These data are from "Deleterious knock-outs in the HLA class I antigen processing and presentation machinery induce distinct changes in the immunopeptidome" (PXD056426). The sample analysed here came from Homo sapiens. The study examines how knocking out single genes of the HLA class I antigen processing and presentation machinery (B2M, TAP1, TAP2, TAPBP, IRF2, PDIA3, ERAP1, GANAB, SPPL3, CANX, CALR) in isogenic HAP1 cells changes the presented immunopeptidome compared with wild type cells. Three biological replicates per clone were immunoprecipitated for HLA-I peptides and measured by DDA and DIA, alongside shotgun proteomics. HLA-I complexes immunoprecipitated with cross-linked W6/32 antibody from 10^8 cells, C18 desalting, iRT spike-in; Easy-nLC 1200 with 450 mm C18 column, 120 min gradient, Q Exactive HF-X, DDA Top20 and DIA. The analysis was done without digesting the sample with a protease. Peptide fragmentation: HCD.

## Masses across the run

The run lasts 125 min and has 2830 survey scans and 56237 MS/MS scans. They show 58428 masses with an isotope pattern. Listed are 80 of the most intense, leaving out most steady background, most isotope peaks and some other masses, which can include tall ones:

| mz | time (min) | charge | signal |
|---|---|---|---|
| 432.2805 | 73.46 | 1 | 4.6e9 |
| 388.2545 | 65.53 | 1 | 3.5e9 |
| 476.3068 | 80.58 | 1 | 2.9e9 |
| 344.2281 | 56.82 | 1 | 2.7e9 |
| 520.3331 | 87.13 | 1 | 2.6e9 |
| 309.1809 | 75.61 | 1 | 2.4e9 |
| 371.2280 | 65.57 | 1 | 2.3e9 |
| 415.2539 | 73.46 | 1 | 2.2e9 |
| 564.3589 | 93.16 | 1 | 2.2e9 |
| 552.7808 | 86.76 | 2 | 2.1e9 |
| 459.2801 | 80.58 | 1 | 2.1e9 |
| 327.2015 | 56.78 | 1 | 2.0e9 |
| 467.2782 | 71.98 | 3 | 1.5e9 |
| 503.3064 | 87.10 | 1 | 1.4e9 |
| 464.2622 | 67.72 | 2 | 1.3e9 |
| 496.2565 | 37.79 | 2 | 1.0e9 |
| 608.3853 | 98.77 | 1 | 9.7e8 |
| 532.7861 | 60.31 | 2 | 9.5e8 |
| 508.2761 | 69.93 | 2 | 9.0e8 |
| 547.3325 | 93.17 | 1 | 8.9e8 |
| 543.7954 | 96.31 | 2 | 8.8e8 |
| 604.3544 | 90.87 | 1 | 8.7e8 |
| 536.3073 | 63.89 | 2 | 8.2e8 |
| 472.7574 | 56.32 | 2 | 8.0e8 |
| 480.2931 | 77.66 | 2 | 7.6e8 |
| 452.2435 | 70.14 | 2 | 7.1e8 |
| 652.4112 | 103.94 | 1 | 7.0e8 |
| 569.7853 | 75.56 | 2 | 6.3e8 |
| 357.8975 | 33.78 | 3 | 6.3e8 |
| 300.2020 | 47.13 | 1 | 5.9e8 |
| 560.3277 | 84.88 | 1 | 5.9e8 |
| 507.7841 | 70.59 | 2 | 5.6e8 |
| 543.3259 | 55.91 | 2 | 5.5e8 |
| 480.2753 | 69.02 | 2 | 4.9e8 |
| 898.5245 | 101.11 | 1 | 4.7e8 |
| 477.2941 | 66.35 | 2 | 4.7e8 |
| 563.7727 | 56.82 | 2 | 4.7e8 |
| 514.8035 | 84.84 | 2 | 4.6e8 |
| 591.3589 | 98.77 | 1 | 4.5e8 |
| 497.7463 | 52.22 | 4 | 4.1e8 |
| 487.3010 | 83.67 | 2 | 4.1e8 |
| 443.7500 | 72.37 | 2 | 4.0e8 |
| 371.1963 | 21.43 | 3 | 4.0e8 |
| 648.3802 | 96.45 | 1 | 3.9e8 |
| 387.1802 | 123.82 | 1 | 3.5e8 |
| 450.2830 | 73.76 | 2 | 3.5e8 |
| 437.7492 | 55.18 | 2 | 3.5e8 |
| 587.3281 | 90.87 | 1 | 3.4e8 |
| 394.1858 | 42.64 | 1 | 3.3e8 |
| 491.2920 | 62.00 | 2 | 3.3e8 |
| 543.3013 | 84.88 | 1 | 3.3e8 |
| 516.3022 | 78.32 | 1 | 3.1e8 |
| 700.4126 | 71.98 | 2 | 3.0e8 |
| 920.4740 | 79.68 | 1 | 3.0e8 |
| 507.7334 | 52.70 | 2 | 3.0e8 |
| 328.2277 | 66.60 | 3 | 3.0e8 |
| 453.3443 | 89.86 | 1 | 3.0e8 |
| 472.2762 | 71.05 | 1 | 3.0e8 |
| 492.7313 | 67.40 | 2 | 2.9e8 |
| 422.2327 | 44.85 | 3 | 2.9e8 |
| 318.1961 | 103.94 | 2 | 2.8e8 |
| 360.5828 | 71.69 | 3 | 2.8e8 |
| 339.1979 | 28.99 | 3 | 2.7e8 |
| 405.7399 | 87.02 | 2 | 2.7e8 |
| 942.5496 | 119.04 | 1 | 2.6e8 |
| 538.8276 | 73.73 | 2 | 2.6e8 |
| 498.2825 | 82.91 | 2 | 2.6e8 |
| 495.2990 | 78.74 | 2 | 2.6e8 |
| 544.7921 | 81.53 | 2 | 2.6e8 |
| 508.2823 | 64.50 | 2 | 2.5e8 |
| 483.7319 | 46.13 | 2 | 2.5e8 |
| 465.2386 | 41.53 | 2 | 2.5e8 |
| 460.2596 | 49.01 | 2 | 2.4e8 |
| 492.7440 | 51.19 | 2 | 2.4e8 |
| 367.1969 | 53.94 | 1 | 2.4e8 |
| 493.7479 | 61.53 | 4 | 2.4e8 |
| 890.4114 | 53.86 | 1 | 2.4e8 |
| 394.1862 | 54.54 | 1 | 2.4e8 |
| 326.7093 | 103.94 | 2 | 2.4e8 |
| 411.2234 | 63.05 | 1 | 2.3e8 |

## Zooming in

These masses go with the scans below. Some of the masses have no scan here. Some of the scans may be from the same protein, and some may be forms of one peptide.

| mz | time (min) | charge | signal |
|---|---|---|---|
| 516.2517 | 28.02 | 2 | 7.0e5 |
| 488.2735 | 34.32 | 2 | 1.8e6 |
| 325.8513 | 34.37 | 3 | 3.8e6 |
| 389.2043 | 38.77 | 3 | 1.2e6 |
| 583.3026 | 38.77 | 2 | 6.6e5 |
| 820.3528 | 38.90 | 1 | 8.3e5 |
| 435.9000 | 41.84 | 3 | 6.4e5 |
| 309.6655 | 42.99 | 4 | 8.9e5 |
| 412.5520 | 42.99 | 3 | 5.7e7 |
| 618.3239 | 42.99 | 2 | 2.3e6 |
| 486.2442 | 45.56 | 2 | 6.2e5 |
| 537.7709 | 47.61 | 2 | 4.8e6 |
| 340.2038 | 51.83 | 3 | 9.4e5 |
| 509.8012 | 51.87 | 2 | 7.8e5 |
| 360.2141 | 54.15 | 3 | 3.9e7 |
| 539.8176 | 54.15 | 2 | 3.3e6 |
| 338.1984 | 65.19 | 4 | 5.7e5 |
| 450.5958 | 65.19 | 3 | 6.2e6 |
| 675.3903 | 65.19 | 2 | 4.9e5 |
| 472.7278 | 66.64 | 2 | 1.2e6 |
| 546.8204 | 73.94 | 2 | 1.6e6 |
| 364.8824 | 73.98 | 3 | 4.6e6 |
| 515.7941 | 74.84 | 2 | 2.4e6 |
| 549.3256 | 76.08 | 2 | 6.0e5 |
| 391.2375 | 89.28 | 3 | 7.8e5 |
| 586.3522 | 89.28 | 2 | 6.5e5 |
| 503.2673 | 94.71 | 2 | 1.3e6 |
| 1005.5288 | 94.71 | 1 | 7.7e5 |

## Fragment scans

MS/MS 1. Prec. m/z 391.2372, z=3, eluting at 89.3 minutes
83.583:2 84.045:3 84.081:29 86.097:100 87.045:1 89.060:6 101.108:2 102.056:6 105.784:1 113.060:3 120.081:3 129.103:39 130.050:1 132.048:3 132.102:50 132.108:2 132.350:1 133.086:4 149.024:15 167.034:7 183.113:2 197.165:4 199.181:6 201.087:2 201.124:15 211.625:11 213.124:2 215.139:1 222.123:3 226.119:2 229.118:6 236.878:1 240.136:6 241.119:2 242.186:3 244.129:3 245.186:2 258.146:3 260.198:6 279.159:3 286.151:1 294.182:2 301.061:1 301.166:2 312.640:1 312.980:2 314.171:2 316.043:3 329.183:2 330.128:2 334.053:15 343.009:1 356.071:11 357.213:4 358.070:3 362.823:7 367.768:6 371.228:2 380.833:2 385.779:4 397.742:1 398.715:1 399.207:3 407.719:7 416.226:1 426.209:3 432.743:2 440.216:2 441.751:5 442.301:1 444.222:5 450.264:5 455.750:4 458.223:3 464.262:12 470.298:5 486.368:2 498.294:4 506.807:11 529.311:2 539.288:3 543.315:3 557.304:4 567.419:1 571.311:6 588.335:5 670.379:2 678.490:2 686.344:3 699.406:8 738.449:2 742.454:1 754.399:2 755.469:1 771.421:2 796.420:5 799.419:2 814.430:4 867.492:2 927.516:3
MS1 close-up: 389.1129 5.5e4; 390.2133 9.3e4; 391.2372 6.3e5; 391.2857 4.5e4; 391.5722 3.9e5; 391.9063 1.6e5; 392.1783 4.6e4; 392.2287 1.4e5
Possible sequences:
1. KEAELKDLLL, 0.99
Fragment ions: [(84.045, "imm E-H2O"), (84.081, "imm K-NH3"), (86.097, "imm L/I"), (101.108, "a1"), (102.056, "imm E"), (132.102, "y1"), (240.136, "b2-H2O"), (241.119, "b2-NH3"), (245.186, "y2"), (258.146, "b2"), (314.171, "internal AEL"), (329.183, "b3"), (330.128, "internal EAE"), (357.213, "internal LKD"), (371.228, "internal ELK"), (398.715, "b7-H2O++"), (399.207, "b7-NH3++"), (407.719, "b7++"), (440.216, "b4-H2O"), (455.750, "b8-NH3++"), (458.223, "b4"), (464.262, "b8++"), (470.298, "internal LKDL"), (543.315, "a5"), (571.311, "b5"), (699.406, "b6"), (796.420, "b7-H2O"), (814.430, "b7"), (927.516, "b8")]

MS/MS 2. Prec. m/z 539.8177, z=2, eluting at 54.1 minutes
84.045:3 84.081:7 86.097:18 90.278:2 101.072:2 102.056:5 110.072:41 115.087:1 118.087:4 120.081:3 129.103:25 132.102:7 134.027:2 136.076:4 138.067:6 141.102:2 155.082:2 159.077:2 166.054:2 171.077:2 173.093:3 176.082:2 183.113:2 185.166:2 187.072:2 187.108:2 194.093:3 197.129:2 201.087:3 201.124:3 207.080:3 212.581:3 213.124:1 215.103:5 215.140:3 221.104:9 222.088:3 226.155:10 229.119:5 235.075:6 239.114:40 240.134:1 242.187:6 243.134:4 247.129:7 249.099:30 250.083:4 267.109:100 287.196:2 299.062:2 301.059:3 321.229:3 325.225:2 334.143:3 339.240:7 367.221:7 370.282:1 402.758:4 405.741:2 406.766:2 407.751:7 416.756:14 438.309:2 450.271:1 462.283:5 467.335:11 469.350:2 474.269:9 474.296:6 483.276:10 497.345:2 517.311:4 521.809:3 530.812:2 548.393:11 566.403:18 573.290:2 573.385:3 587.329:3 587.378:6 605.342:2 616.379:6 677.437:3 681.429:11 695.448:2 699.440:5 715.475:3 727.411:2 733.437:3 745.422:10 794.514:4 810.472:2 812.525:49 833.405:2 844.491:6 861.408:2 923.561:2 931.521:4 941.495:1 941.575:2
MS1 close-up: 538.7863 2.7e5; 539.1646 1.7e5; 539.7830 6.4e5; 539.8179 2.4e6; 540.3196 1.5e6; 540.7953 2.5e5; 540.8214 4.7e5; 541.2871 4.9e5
Possible sequences:
1. HEPKLKVDL, 0.99
Fragment ions: [(84.045, "imm E-H2O"), (84.081, "imm K-NH3"), (86.097, "imm L/I"), (102.056, "imm E"), (110.072, "imm H"), (132.102, "y1"), (187.108, "internal VD-CO"), (215.103, "internal VD"), (226.155, "internal PK"), (229.119, "y2-H2O"), (239.114, "a2"), (242.187, "internal KL"), (247.129, "y2"), (249.099, "b2-H2O"), (267.109, "b2"), (339.240, "internal PKL"), (367.221, "b6++"), (370.282, "internal KLK"), (406.766, "y7++"), (407.751, "b7-H2O++"), (416.756, "b7++"), (462.283, "y8-H2O++"), (467.335, "internal PKLK"), (469.350, "internal KLKV"), (474.269, "b8++"), (474.296, "y4"), (530.812, "precursor-H2O++"), (566.403, "internal PKLKV"), (587.329, "b5-H2O"), (587.378, "y5"), (605.342, "b5"), (681.429, "internal PKLKVD"), (715.475, "y6"), (733.437, "b6"), (794.514, "y7-H2O"), (812.525, "y7"), (923.561, "y8-H2O"), (941.575, "y8")]

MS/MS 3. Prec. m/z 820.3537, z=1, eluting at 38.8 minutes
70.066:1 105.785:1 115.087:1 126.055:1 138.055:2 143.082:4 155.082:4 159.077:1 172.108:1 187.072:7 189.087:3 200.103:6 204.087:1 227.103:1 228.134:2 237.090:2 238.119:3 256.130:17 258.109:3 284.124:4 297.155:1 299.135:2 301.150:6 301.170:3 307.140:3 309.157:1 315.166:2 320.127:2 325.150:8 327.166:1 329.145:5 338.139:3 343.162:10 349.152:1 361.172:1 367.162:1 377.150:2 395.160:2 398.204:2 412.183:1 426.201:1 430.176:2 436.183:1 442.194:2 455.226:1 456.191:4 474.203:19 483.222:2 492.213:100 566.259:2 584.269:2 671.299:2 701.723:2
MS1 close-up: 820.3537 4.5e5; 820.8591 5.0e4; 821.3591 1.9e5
Possible sequences:
1. AAGEPGTSM, 0.99
Fragment ions: [(70.066, "imm P"), (115.087, "a2"), (143.082, "b2"), (155.082, "internal PG"), (159.077, "internal GT"), (172.108, "a3"), (187.072, "internal GE"), (189.087, "internal TS"), (200.103, "b3"), (227.103, "internal EP"), (237.090, "y2"), (238.119, "internal PGT-H2O"), (256.130, "internal PGT"), (258.109, "internal AGE"), (284.124, "internal GEP"), (301.150, "a4"), (320.127, "y3-H2O"), (329.145, "b4"), (338.139, "y3"), (343.162, "internal PGTS"), (377.150, "y4-H2O"), (395.160, "y4"), (398.204, "a5"), (426.201, "b5"), (455.226, "a6"), (474.203, "y5-H2O"), (483.222, "b6"), (492.213, "y5"), (566.259, "b7-H2O"), (584.269, "b7"), (671.299, "b8")]

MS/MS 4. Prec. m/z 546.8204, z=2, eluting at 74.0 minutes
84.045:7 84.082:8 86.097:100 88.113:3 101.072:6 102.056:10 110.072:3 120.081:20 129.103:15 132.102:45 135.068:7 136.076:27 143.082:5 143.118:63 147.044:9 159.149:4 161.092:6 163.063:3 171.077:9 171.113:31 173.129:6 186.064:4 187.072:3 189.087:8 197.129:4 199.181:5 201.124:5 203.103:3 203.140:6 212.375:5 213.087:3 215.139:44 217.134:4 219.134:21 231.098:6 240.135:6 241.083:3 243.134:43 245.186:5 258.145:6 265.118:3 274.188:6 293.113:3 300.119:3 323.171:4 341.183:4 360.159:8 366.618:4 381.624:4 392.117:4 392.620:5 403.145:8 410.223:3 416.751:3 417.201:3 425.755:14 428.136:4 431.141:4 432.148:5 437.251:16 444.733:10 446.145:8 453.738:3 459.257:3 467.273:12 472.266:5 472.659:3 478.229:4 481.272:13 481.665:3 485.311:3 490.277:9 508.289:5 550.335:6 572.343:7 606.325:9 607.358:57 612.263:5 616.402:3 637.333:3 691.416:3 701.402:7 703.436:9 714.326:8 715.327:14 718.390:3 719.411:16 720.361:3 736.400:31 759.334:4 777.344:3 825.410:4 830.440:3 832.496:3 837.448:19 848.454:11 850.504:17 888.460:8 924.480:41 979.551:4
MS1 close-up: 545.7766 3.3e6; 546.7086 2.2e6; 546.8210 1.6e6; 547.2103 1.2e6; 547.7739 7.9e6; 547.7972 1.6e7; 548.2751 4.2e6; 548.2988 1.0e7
Possible sequences:
1. LEFSKDKIL, 0.99
Fragment ions: [(84.045, "imm E-H2O"), (84.082, "imm K-NH3"), (86.097, "imm L/I"), (102.056, "imm E"), (120.081, "imm F"), (132.102, "y1"), (215.139, "a2"), (243.134, "b2"), (245.186, "y2"), (416.751, "y7-H2O++"), (425.755, "y7++"), (459.257, "internal SKDK"), (472.266, "b8-H2O++"), (478.229, "internal FSKD"), (481.272, "b8++"), (485.311, "internal KDKI"), (490.277, "y8++"), (616.402, "y5"), (703.436, "y6"), (720.361, "b6"), (830.440, "b7-H2O"), (832.496, "y7-H2O"), (848.454, "b7"), (850.504, "y7"), (979.551, "y8")]

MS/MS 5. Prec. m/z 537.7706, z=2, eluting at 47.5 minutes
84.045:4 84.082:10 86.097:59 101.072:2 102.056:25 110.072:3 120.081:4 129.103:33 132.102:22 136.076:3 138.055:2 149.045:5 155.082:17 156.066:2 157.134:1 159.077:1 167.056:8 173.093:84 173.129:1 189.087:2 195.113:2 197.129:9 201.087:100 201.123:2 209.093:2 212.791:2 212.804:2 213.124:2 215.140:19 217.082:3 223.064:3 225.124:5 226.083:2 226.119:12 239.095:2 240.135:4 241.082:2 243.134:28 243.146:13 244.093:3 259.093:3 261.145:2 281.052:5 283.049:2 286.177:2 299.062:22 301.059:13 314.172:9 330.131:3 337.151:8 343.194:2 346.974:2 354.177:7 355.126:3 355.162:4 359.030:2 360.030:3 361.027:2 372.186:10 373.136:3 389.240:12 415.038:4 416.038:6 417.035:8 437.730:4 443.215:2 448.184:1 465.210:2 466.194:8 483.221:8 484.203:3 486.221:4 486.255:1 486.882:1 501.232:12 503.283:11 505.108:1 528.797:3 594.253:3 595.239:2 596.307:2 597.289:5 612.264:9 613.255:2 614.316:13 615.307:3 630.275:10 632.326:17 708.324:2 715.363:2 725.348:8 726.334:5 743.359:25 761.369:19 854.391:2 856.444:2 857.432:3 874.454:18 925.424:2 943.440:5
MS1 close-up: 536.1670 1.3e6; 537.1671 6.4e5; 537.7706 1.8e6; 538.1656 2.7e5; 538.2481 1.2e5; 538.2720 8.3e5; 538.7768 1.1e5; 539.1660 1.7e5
Possible sequences:
1. AELEENKEL, 0.99
Fragment ions: [(84.045, "imm E-H2O"), (84.082, "imm K-NH3"), (86.097, "imm L/I"), (102.056, "imm E"), (132.102, "y1"), (173.093, "a2"), (201.087, "b2"), (226.083, "internal EN-H2O"), (241.082, "internal EE-H2O"), (243.134, "y2-H2O"), (243.146, "internal NK"), (244.093, "internal EN"), (259.093, "internal EE"), (261.145, "y2"), (286.177, "a3"), (314.172, "b3"), (355.126, "internal EEN-H2O"), (372.186, "y6-H2O++"), (373.136, "internal EEN"), (389.240, "y3"), (437.730, "y7++"), (443.215, "b4"), (486.221, "internal LEEN"), (486.255, "y4-NH3"), (501.232, "internal EENK"), (503.283, "y4"), (614.316, "y5-H2O"), (632.326, "y5"), (743.359, "y6-H2O"), (761.369, "y6"), (856.444, "y7-H2O"), (857.432, "y7-NH3"), (874.454, "y7"), (925.424, "b8-H2O"), (943.440, "b8")]

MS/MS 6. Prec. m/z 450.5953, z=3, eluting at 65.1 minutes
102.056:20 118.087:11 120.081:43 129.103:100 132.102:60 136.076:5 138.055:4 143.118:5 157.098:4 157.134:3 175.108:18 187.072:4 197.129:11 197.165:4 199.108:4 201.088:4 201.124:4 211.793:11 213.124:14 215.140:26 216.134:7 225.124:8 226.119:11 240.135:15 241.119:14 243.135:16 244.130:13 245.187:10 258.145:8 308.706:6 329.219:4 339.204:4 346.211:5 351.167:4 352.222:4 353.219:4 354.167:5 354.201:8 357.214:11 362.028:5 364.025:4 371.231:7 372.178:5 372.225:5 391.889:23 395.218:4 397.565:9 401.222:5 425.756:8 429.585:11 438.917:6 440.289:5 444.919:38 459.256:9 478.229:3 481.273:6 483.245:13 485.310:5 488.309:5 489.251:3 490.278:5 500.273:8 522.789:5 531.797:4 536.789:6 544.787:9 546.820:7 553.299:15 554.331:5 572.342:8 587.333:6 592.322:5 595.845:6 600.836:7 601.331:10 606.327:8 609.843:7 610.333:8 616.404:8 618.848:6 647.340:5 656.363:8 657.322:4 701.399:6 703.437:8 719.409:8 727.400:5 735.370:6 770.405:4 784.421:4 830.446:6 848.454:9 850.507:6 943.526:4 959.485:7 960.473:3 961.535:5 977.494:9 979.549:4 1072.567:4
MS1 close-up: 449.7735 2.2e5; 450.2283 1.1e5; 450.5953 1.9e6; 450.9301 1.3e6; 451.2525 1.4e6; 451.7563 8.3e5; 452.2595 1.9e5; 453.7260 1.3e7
Compared with scan 4, this peptide measures about 257.14 Da heavier. Recurring here: scan 4's y1, y2, y5, y6, y7, y7++, y8 and y8++. Moved by the same mass, divided by the ion's charge: scan 4's b2 to 500.273 (b4 here), b6 to 977.494 (b8 here), b8++ to 609.843 (b10++ here).
Possible sequences:
1. KELEFSKDKIL, 0.99
Fragment ions: [(102.056, "imm E"), (120.081, "imm F"), (132.102, "y1"), (240.135, "b2-H2O"), (241.119, "b2-NH3"), (245.187, "y2"), (258.145, "b2"), (308.706, "y5++"), (352.222, "y6++"), (353.219, "b3-H2O"), (354.167, "internal ELE-H2O"), (354.201, "b3-NH3"), (357.214, "internal DKI"), (371.231, "b3"), (372.178, "internal ELE"), (372.225, "internal KDK"), (425.756, "y7++"), (444.919, "precursor-NH3+++"), (459.256, "internal SKDK"), (478.229, "internal FSKD"), (481.273, "y8-H2O++"), (483.245, "b4-NH3"), (485.310, "internal KDKI"), (488.309, "y4"), (489.251, "b8++"), (490.278, "y8++"), (500.273, "b4"), (544.787, "b9-NH3++"), (546.820, "y9++"), (553.299, "b9++"), (600.836, "b10-H2O++"), (601.331, "b10-NH3++"), (609.843, "b10++"), (616.404, "y5"), (647.340, "b5"), (703.437, "y6"), (850.507, "y7"), (959.485, "b8-H2O"), (960.473, "b8-NH3"), (961.535, "y8-H2O"), (977.494, "b8"), (979.549, "y8")]

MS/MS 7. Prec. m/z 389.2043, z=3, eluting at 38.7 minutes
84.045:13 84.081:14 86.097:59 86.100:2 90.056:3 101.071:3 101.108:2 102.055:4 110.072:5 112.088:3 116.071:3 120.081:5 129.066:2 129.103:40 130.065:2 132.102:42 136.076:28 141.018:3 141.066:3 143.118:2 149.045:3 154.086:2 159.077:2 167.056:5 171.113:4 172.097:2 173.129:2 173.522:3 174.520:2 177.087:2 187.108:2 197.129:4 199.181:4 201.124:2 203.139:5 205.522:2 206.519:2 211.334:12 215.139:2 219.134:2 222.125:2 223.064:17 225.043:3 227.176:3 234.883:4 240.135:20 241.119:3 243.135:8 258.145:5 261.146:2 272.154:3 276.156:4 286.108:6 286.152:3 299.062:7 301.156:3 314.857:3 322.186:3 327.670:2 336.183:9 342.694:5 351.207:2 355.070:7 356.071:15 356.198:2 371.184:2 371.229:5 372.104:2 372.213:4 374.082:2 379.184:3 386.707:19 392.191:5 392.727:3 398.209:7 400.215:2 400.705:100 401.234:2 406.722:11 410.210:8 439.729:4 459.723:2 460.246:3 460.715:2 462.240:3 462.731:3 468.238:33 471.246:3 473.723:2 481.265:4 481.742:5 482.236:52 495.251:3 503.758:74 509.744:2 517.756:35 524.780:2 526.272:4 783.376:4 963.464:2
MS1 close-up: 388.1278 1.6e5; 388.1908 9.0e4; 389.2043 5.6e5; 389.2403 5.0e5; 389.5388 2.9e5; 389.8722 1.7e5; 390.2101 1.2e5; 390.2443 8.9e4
Possible sequences:
1. RETRQEYAL, 0.99
Fragment ions: [(84.045, "imm E-H2O"), (86.097, "imm L/I"), (101.071, "imm Q"), (102.055, "imm E"), (112.088, "imm R-NH3"), (132.102, "y1"), (136.076, "imm Y"), (203.139, "y2"), (272.154, "b4++"), (286.152, "b2"), (327.670, "b5-NH3++"), (336.183, "b5++"), (392.191, "b6-NH3++"), (400.705, "b6++"), (473.723, "b7-NH3++"), (482.236, "b7++"), (495.251, "y4"), (517.756, "b8++"), (526.272, "b4-NH3"), (783.376, "b6-NH3"), (963.464, "b7")]

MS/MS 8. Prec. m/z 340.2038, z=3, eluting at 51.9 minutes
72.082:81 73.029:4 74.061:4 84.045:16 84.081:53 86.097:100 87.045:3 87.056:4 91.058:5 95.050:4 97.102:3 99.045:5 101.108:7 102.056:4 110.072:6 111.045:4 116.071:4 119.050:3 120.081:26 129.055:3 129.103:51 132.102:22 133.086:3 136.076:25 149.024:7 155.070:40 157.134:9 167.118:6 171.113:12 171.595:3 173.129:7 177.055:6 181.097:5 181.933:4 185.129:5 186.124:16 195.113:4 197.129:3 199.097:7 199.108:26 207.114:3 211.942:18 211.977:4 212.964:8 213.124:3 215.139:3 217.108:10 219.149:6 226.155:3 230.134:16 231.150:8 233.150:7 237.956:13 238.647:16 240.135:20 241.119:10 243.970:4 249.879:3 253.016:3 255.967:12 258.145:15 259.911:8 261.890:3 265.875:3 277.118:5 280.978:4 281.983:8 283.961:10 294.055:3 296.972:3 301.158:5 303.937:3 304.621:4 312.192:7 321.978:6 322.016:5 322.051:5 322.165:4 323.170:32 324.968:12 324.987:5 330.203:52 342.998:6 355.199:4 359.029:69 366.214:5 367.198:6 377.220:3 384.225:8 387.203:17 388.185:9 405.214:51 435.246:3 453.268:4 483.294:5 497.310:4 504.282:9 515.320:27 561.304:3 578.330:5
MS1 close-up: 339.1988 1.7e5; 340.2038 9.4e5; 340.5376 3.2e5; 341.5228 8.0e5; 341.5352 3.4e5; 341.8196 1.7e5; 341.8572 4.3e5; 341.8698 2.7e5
Possible sequences:
1. KEFVGKPTI, 0.99
Fragment ions: [(72.082, "imm V"), (74.061, "imm T"), (84.045, "imm E-H2O"), (84.081, "imm K-NH3"), (86.097, "imm L/I"), (101.108, "a1"), (102.056, "imm E"), (120.081, "imm F"), (132.102, "y1"), (215.139, "y2-H2O"), (233.150, "y2"), (240.135, "b2-H2O"), (241.119, "b2-NH3"), (258.145, "b2"), (312.192, "y3-H2O"), (330.203, "y3"), (377.220, "a3"), (384.225, "internal GKPT"), (387.203, "b3-H2O"), (388.185, "b3-NH3"), (405.214, "b3"), (435.246, "b8-H2O++"), (497.310, "y5-H2O"), (504.282, "b4"), (515.320, "y5"), (561.304, "b5")]

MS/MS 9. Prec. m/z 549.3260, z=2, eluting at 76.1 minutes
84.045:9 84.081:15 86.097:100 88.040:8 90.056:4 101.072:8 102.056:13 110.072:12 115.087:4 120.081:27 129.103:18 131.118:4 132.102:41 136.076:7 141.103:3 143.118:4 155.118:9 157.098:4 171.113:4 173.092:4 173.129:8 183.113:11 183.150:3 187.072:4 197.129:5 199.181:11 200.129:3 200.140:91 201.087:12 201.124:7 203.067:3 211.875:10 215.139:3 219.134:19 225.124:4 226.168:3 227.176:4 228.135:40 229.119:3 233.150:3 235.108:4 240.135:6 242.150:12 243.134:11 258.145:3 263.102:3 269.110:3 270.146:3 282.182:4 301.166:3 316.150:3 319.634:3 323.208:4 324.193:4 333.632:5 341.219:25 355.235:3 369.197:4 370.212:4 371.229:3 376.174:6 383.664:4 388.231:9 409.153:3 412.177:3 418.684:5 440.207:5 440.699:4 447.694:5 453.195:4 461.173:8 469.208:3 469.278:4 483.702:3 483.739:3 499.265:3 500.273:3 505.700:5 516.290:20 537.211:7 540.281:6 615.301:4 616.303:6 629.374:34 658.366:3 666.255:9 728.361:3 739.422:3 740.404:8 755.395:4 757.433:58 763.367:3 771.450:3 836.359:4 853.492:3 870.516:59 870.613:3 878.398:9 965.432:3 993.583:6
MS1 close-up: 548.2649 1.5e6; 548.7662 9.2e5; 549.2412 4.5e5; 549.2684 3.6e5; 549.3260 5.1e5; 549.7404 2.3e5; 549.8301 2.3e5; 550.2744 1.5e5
Possible sequences:
1. NLLQIQRNV, 0.99
Fragment ions: [(84.045, "imm Q-NH3"), (86.097, "imm L/I"), (101.072, "imm Q"), (199.181, "internal LL-CO"), (200.140, "a2"), (227.176, "internal LL"), (228.135, "b2"), (242.150, "internal LQ"), (323.208, "b3-H2O"), (324.193, "b3-NH3"), (341.219, "b3"), (355.235, "internal LLQ"), (370.212, "internal QIQ"), (388.231, "y3"), (469.278, "b4"), (499.265, "y4-NH3"), (516.290, "y4"), (629.374, "y5"), (740.404, "y6-NH3"), (757.433, "y6"), (853.492, "y7-NH3"), (870.516, "y7")]

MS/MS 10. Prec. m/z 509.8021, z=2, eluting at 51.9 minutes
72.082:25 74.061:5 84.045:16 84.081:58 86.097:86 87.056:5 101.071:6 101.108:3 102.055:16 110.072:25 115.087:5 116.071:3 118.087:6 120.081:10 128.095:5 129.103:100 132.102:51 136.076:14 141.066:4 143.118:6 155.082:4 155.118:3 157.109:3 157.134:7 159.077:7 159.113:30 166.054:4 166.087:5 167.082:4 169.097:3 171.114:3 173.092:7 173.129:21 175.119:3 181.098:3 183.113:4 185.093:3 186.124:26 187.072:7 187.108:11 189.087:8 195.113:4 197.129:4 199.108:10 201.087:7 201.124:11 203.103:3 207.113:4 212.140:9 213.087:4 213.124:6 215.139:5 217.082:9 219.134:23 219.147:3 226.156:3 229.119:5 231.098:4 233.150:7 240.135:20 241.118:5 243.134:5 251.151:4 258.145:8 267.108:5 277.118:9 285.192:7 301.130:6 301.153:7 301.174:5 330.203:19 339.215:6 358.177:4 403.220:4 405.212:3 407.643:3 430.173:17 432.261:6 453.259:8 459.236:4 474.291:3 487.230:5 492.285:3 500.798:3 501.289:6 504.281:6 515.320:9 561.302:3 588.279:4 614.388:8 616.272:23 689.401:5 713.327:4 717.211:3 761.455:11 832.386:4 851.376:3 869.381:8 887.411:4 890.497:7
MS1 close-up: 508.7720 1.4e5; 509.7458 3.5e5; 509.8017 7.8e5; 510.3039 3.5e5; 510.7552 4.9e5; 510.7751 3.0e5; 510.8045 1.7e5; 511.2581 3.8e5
Same neutral mass as scan 8, at another charge and at about the same time. Shared peaks include that scan's b2, b3, b4, b5, y1, y2, y3 and y5.
Possible sequences:
1. KEFVGKPTI, 0.99
Fragment ions: [(72.082, "imm V"), (74.061, "imm T"), (84.045, "imm E-H2O"), (84.081, "imm K-NH3"), (86.097, "imm L/I"), (101.108, "a1"), (102.055, "imm E"), (120.081, "imm F"), (132.102, "y1"), (215.139, "y2-H2O"), (233.150, "y2"), (240.135, "b2-H2O"), (241.118, "b2-NH3"), (258.145, "b2"), (285.192, "internal VGK"), (330.203, "y3"), (405.212, "b3"), (432.261, "internal FVGK"), (500.798, "precursor-H2O++"), (501.289, "precursor-NH3++"), (504.281, "b4"), (515.320, "y5"), (561.302, "b5"), (614.388, "y6"), (689.401, "b6"), (761.455, "y7"), (890.497, "y8")]

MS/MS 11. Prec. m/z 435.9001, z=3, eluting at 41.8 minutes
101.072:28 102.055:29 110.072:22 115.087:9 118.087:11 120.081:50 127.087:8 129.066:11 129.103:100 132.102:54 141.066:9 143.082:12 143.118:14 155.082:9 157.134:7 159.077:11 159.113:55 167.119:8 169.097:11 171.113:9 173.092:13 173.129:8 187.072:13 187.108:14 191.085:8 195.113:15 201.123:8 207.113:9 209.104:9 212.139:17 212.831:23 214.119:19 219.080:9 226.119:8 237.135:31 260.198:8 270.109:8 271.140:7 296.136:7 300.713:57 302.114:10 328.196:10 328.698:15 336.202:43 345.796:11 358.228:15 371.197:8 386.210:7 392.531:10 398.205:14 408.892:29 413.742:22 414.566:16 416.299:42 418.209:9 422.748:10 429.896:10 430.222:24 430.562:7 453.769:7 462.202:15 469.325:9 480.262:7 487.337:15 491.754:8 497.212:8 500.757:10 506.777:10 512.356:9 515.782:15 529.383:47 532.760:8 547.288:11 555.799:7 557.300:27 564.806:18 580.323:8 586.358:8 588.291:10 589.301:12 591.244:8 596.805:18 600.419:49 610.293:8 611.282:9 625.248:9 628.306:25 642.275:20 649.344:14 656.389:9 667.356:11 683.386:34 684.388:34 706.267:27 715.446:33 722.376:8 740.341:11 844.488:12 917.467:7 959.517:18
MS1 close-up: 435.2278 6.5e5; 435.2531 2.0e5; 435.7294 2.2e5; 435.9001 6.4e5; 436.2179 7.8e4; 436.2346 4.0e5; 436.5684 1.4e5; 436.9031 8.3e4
Possible sequences:
1. KM[+15.9949]ADEDALRKI, 0.99
Fragment ions: [(102.055, "imm E"), (132.102, "y1"), (212.139, "b2-CH4SO"), (260.198, "y2"), (300.713, "y5++"), (358.228, "y6++"), (398.205, "b4-CH4SO"), (413.742, "y7-H2O++"), (414.566, "precursor-CH4SO+++"), (416.299, "y3"), (422.748, "y7++"), (429.896, "precursor-H2O+++"), (430.222, "precursor-NH3+++"), (462.202, "b4"), (469.325, "internal ALRK"), (480.262, "y8++"), (506.777, "y9-H2O++"), (512.356, "y4-NH3"), (515.782, "y9++"), (529.383, "y4"), (557.300, "y10-CH4SO++"), (589.301, "y10++"), (591.244, "b5"), (600.419, "y5"), (642.275, "b6-CH4SO"), (706.267, "b6"), (715.446, "y6"), (844.488, "y7"), (959.517, "y8")]

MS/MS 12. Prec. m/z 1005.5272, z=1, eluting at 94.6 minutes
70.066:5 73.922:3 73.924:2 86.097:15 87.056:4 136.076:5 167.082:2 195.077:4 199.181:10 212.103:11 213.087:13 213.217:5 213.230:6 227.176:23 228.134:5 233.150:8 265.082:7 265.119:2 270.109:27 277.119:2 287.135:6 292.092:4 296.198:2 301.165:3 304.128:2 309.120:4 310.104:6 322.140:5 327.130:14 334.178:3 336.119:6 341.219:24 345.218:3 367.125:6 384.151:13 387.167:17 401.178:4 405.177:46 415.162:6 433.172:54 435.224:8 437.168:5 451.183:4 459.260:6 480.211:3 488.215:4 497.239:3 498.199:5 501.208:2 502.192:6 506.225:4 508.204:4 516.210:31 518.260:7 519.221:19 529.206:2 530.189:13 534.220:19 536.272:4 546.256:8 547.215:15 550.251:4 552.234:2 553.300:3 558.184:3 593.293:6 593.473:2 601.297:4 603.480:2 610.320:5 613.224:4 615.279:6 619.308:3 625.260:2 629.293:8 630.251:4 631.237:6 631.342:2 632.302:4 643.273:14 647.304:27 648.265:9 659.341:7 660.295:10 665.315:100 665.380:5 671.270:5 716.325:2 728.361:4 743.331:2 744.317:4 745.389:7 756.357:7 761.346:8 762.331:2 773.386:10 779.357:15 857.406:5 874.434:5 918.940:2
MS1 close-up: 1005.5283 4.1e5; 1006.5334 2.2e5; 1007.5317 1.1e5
Possible sequences:
1. ILNPDGYTL, 0.99
Fragment ions: [(70.066, "imm P"), (86.097, "imm L/I"), (87.056, "imm N"), (136.076, "imm Y"), (199.181, "a2"), (227.176, "b2"), (233.150, "y2"), (270.109, "internal PDG"), (304.128, "internal GYT-H2O"), (322.140, "internal GYT"), (327.130, "internal NPD"), (336.119, "internal DGY"), (341.219, "b3"), (384.151, "internal NPDG"), (433.172, "internal PDGY"), (435.224, "y4-H2O"), (437.168, "internal DGYT"), (534.220, "internal PDGYT"), (536.272, "b5-NH3"), (550.251, "y5-H2O"), (553.300, "b5"), (593.293, "b6-NH3"), (610.320, "b6"), (647.304, "y6-H2O"), (665.315, "y6"), (745.389, "a7"), (756.357, "b7-NH3"), (761.346, "y7-H2O"), (762.331, "y7-NH3"), (773.386, "b7"), (779.357, "y7"), (857.406, "b8-NH3"), (874.434, "b8")]

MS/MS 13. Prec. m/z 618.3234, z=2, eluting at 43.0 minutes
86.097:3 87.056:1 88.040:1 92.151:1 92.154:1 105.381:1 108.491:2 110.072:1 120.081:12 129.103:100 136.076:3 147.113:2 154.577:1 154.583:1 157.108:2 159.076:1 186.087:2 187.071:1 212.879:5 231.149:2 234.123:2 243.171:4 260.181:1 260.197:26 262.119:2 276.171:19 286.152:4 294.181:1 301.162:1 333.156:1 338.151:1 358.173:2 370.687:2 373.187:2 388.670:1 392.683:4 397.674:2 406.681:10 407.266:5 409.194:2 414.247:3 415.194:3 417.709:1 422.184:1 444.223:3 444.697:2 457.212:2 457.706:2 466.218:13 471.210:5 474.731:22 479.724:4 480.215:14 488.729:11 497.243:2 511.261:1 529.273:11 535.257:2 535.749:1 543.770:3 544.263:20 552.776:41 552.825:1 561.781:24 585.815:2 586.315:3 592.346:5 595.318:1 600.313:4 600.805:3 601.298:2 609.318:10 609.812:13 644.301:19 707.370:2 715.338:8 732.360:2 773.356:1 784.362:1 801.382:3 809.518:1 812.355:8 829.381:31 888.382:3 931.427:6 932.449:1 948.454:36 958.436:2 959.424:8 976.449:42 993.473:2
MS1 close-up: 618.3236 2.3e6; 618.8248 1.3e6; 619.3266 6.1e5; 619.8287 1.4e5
Possible sequences:
1. REKDDANFKL, 0.99
Fragment ions: [(86.097, "imm L/I"), (87.056, "imm N"), (88.040, "imm D"), (120.081, "imm F"), (159.076, "internal DA-CO"), (186.087, "internal AN"), (187.071, "internal DA"), (234.123, "internal NF-CO"), (243.171, "y2-NH3"), (260.197, "y2"), (262.119, "internal NF"), (276.171, "internal FK"), (286.152, "b2"), (333.156, "internal ANF"), (358.173, "b6++"), (406.681, "b7-NH3++"), (407.266, "y3"), (414.247, "b3"), (415.194, "b7++"), (479.724, "b8-H2O++"), (480.215, "b8-NH3++"), (488.729, "b8++"), (511.261, "b4-H2O"), (529.273, "b4"), (543.770, "b9-H2O++"), (544.263, "b9-NH3++"), (552.776, "b9++"), (592.346, "y5"), (609.318, "precursor-H2O++"), (609.812, "precursor-NH3++"), (644.301, "b5"), (707.370, "y6"), (715.338, "b6"), (801.382, "a7"), (812.355, "b7-NH3"), (829.381, "b7"), (948.454, "a8"), (958.436, "b8-H2O"), (959.424, "b8-NH3"), (976.449, "b8")]

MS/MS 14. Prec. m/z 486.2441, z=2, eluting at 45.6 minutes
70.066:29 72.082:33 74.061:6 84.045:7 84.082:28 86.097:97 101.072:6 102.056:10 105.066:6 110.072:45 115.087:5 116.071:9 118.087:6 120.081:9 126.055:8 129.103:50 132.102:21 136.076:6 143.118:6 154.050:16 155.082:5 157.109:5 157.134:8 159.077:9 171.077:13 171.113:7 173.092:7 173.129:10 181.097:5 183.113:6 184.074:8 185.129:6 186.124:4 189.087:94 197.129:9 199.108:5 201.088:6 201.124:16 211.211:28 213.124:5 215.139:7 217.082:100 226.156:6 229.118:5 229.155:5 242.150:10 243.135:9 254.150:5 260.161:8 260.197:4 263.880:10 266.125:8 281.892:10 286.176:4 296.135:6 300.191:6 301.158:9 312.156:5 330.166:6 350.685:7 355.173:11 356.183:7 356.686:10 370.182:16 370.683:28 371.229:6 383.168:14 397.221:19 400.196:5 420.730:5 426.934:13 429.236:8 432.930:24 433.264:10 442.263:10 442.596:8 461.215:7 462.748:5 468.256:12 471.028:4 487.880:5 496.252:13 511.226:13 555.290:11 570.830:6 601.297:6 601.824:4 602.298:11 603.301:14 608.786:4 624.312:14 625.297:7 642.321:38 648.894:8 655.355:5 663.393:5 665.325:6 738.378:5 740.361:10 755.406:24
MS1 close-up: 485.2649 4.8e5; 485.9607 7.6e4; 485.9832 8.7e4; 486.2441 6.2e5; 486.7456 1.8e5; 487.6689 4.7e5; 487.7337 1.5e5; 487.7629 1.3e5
Possible sequences:
1. SELSSAHQL, 0.99
Fragment ions: [(84.045, "imm E-H2O"), (86.097, "imm L/I"), (101.072, "imm Q"), (102.056, "imm E"), (110.072, "imm H"), (132.102, "y1"), (189.087, "a2"), (217.082, "b2"), (242.150, "y2-H2O"), (243.135, "y2-NH3"), (260.161, "y2"), (296.135, "internal SAH"), (312.156, "b3-H2O"), (330.166, "b3"), (383.168, "internal SSAH"), (397.221, "y3"), (468.256, "y4"), (555.290, "y5"), (624.312, "y6-H2O"), (625.297, "y6-NH3"), (642.321, "y6"), (738.378, "y7-NH3"), (755.406, "y7")]

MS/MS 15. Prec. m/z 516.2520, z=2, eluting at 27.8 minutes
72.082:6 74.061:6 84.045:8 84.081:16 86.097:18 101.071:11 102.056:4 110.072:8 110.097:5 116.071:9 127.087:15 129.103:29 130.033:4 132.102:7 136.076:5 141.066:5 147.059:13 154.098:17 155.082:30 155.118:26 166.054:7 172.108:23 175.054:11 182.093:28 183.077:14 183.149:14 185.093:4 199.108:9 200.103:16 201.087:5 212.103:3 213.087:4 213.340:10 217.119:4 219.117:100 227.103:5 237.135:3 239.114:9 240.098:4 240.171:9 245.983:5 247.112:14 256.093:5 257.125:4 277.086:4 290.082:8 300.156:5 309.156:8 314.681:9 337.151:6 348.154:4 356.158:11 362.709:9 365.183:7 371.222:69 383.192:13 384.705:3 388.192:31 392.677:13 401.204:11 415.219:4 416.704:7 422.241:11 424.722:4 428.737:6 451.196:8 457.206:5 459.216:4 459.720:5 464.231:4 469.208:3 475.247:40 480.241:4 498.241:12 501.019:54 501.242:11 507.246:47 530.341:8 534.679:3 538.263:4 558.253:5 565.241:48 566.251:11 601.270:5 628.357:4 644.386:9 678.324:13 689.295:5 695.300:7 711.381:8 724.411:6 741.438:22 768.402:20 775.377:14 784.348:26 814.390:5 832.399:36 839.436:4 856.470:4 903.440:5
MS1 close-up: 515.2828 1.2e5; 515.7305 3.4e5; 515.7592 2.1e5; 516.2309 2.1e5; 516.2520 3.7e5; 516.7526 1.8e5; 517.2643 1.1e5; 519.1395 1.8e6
Possible sequences:
1. QAGPINREM[+15.9949], 0.99
Fragment ions: [(84.045, "imm E-H2O"), (86.097, "imm L/I"), (101.071, "a1"), (102.056, "imm E"), (166.054, "y1"), (172.108, "a2"), (182.093, "b2-H2O"), (183.077, "b2-NH3"), (200.103, "b2"), (239.114, "b3-H2O"), (240.098, "b3-NH3"), (257.125, "b3"), (277.086, "y2-H2O"), (337.151, "b4-NH3"), (384.705, "y7-CH4SO++"), (388.192, "y6++"), (416.704, "y7++"), (424.722, "b8-H2O++"), (451.196, "y3"), (501.242, "y4-CH4SO"), (507.246, "precursor-H2O++"), (565.241, "y4"), (678.324, "y5"), (711.381, "y6-CH4SO"), (768.402, "y7-CH4SO"), (775.377, "y6"), (814.390, "y7-H2O"), (832.399, "y7"), (839.436, "y8-CH4SO"), (903.440, "y8")]

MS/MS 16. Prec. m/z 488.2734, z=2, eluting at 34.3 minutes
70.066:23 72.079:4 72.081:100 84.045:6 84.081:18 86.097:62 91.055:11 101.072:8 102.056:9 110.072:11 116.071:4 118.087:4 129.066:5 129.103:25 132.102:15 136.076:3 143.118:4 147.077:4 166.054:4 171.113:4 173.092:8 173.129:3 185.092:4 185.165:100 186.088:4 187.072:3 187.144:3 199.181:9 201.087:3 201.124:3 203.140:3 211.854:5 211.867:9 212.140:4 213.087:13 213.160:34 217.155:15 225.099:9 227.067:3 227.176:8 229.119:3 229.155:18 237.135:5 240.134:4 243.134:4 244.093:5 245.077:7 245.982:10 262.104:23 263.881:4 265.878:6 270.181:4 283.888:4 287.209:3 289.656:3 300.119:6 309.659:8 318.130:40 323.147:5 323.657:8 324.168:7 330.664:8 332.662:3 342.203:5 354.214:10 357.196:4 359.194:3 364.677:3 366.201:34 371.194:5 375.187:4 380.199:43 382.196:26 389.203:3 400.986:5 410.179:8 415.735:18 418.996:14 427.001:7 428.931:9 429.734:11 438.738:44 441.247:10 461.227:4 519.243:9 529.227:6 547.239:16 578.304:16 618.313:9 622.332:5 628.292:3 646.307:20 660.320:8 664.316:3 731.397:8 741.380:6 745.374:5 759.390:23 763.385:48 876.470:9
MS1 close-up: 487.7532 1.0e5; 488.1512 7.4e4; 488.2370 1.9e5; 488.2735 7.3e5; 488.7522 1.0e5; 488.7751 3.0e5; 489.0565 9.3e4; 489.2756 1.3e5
Possible sequences:
1. VLGQHSHVV, 0.99
Fragment ions: [(72.081, "imm V"), (84.045, "imm Q-NH3"), (86.097, "imm L/I"), (101.072, "imm Q"), (110.072, "imm H"), (118.087, "y1"), (143.118, "internal LG-CO"), (171.113, "internal LG"), (185.165, "a2"), (186.088, "internal GQ"), (213.160, "b2"), (217.155, "y2"), (225.099, "internal HS"), (237.135, "internal HV"), (270.181, "b3"), (289.656, "y5++"), (323.147, "internal GQH"), (324.168, "internal SHV"), (354.214, "y3"), (371.194, "b7-H2O++"), (380.199, "b7++"), (382.196, "y7++"), (410.179, "internal GQHS"), (429.734, "b8++"), (438.738, "y8++"), (441.247, "y4"), (461.227, "internal HSHV"), (578.304, "y5"), (622.332, "b6"), (731.397, "a7"), (741.380, "b7-H2O"), (745.374, "y7-H2O"), (759.390, "b7"), (763.385, "y7"), (876.470, "y8")]

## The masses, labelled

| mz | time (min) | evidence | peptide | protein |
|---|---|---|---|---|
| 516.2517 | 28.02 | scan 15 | QAGPINREM[+15.9949] | RNF20 (or a close relative) |
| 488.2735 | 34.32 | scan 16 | VLGQHSHVV | WEE1 |
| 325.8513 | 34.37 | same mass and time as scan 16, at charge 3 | VLGQHSHVV | WEE1 |
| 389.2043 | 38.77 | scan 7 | RETRQEYAL | ATP6V1H |
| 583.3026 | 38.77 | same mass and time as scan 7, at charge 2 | RETRQEYAL | ATP6V1H |
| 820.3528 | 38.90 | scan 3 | AAGEPGTSM | RNF20 |
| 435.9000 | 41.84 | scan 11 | KM[+15.9949]ADEDALRKI | RNF20 |
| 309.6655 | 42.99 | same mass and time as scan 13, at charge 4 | REKDDANFKL | RNF20 (or a close relative) |
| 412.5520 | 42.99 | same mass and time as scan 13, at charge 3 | REKDDANFKL | RNF20 (or a close relative) |
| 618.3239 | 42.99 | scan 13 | REKDDANFKL | RNF20 (or a close relative) |
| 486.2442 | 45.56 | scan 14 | SELSSAHQL | MAML1 |
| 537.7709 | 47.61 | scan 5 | AELEENKEL | RNF20 |
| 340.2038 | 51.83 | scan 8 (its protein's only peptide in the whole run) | KEFVGKPTI | SETD5 (rests on one peptide) |
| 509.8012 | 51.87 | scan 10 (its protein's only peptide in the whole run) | KEFVGKPTI | SETD5 (rests on one peptide) |
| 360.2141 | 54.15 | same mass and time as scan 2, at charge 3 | HEPKLKVDL | KIF2C |
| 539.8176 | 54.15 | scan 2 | HEPKLKVDL | KIF2C |
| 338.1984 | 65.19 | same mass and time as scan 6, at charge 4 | KELEFSKDKIL | YME1L1 |
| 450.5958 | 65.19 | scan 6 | KELEFSKDKIL | YME1L1 |
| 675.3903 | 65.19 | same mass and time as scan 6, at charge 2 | KELEFSKDKIL | YME1L1 |
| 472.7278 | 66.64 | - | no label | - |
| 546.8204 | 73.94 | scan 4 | LEFSKDKIL | YME1L1 |
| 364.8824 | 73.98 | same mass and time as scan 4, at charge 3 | LEFSKDKIL | YME1L1 |
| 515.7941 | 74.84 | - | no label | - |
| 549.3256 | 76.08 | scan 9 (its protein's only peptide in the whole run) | NLLQIQRNV | INSIG2 (or a close relative) (rests on one peptide) |
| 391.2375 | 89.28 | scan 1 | KEAELKDLLL | WEE1 |
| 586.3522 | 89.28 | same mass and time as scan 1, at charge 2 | KEAELKDLLL | WEE1 |
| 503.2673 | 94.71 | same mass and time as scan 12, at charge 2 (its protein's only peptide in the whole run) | ILNPDGYTL | PARP2 (rests on one peptide) |
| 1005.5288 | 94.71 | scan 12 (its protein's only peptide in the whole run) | ILNPDGYTL | PARP2 (rests on one peptide) |

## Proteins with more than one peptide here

- Scans 1 and 16: 2 peptides of Wee1-like protein kinase (WEE1, P30291). These scans cover residues 352-360 and 399-408 of its 646 residues.
- Scans 3, 5, 11, 13 and 15: 5 peptides of E3 ubiquitin-protein ligase BRE1A (RNF20, Q5VTR2). These scans cover residues 9-17, 330-338, 468-476, 694-704 and 754-763 of its 975 residues. 2 of the peptides could also come from a close relative.
- Scans 4 and 6: 2 peptides of ATP-dependent zinc metalloprotease YME1L1 (YME1L1, Q96TA2). These scans cover residues 568-578 of its 773 residues.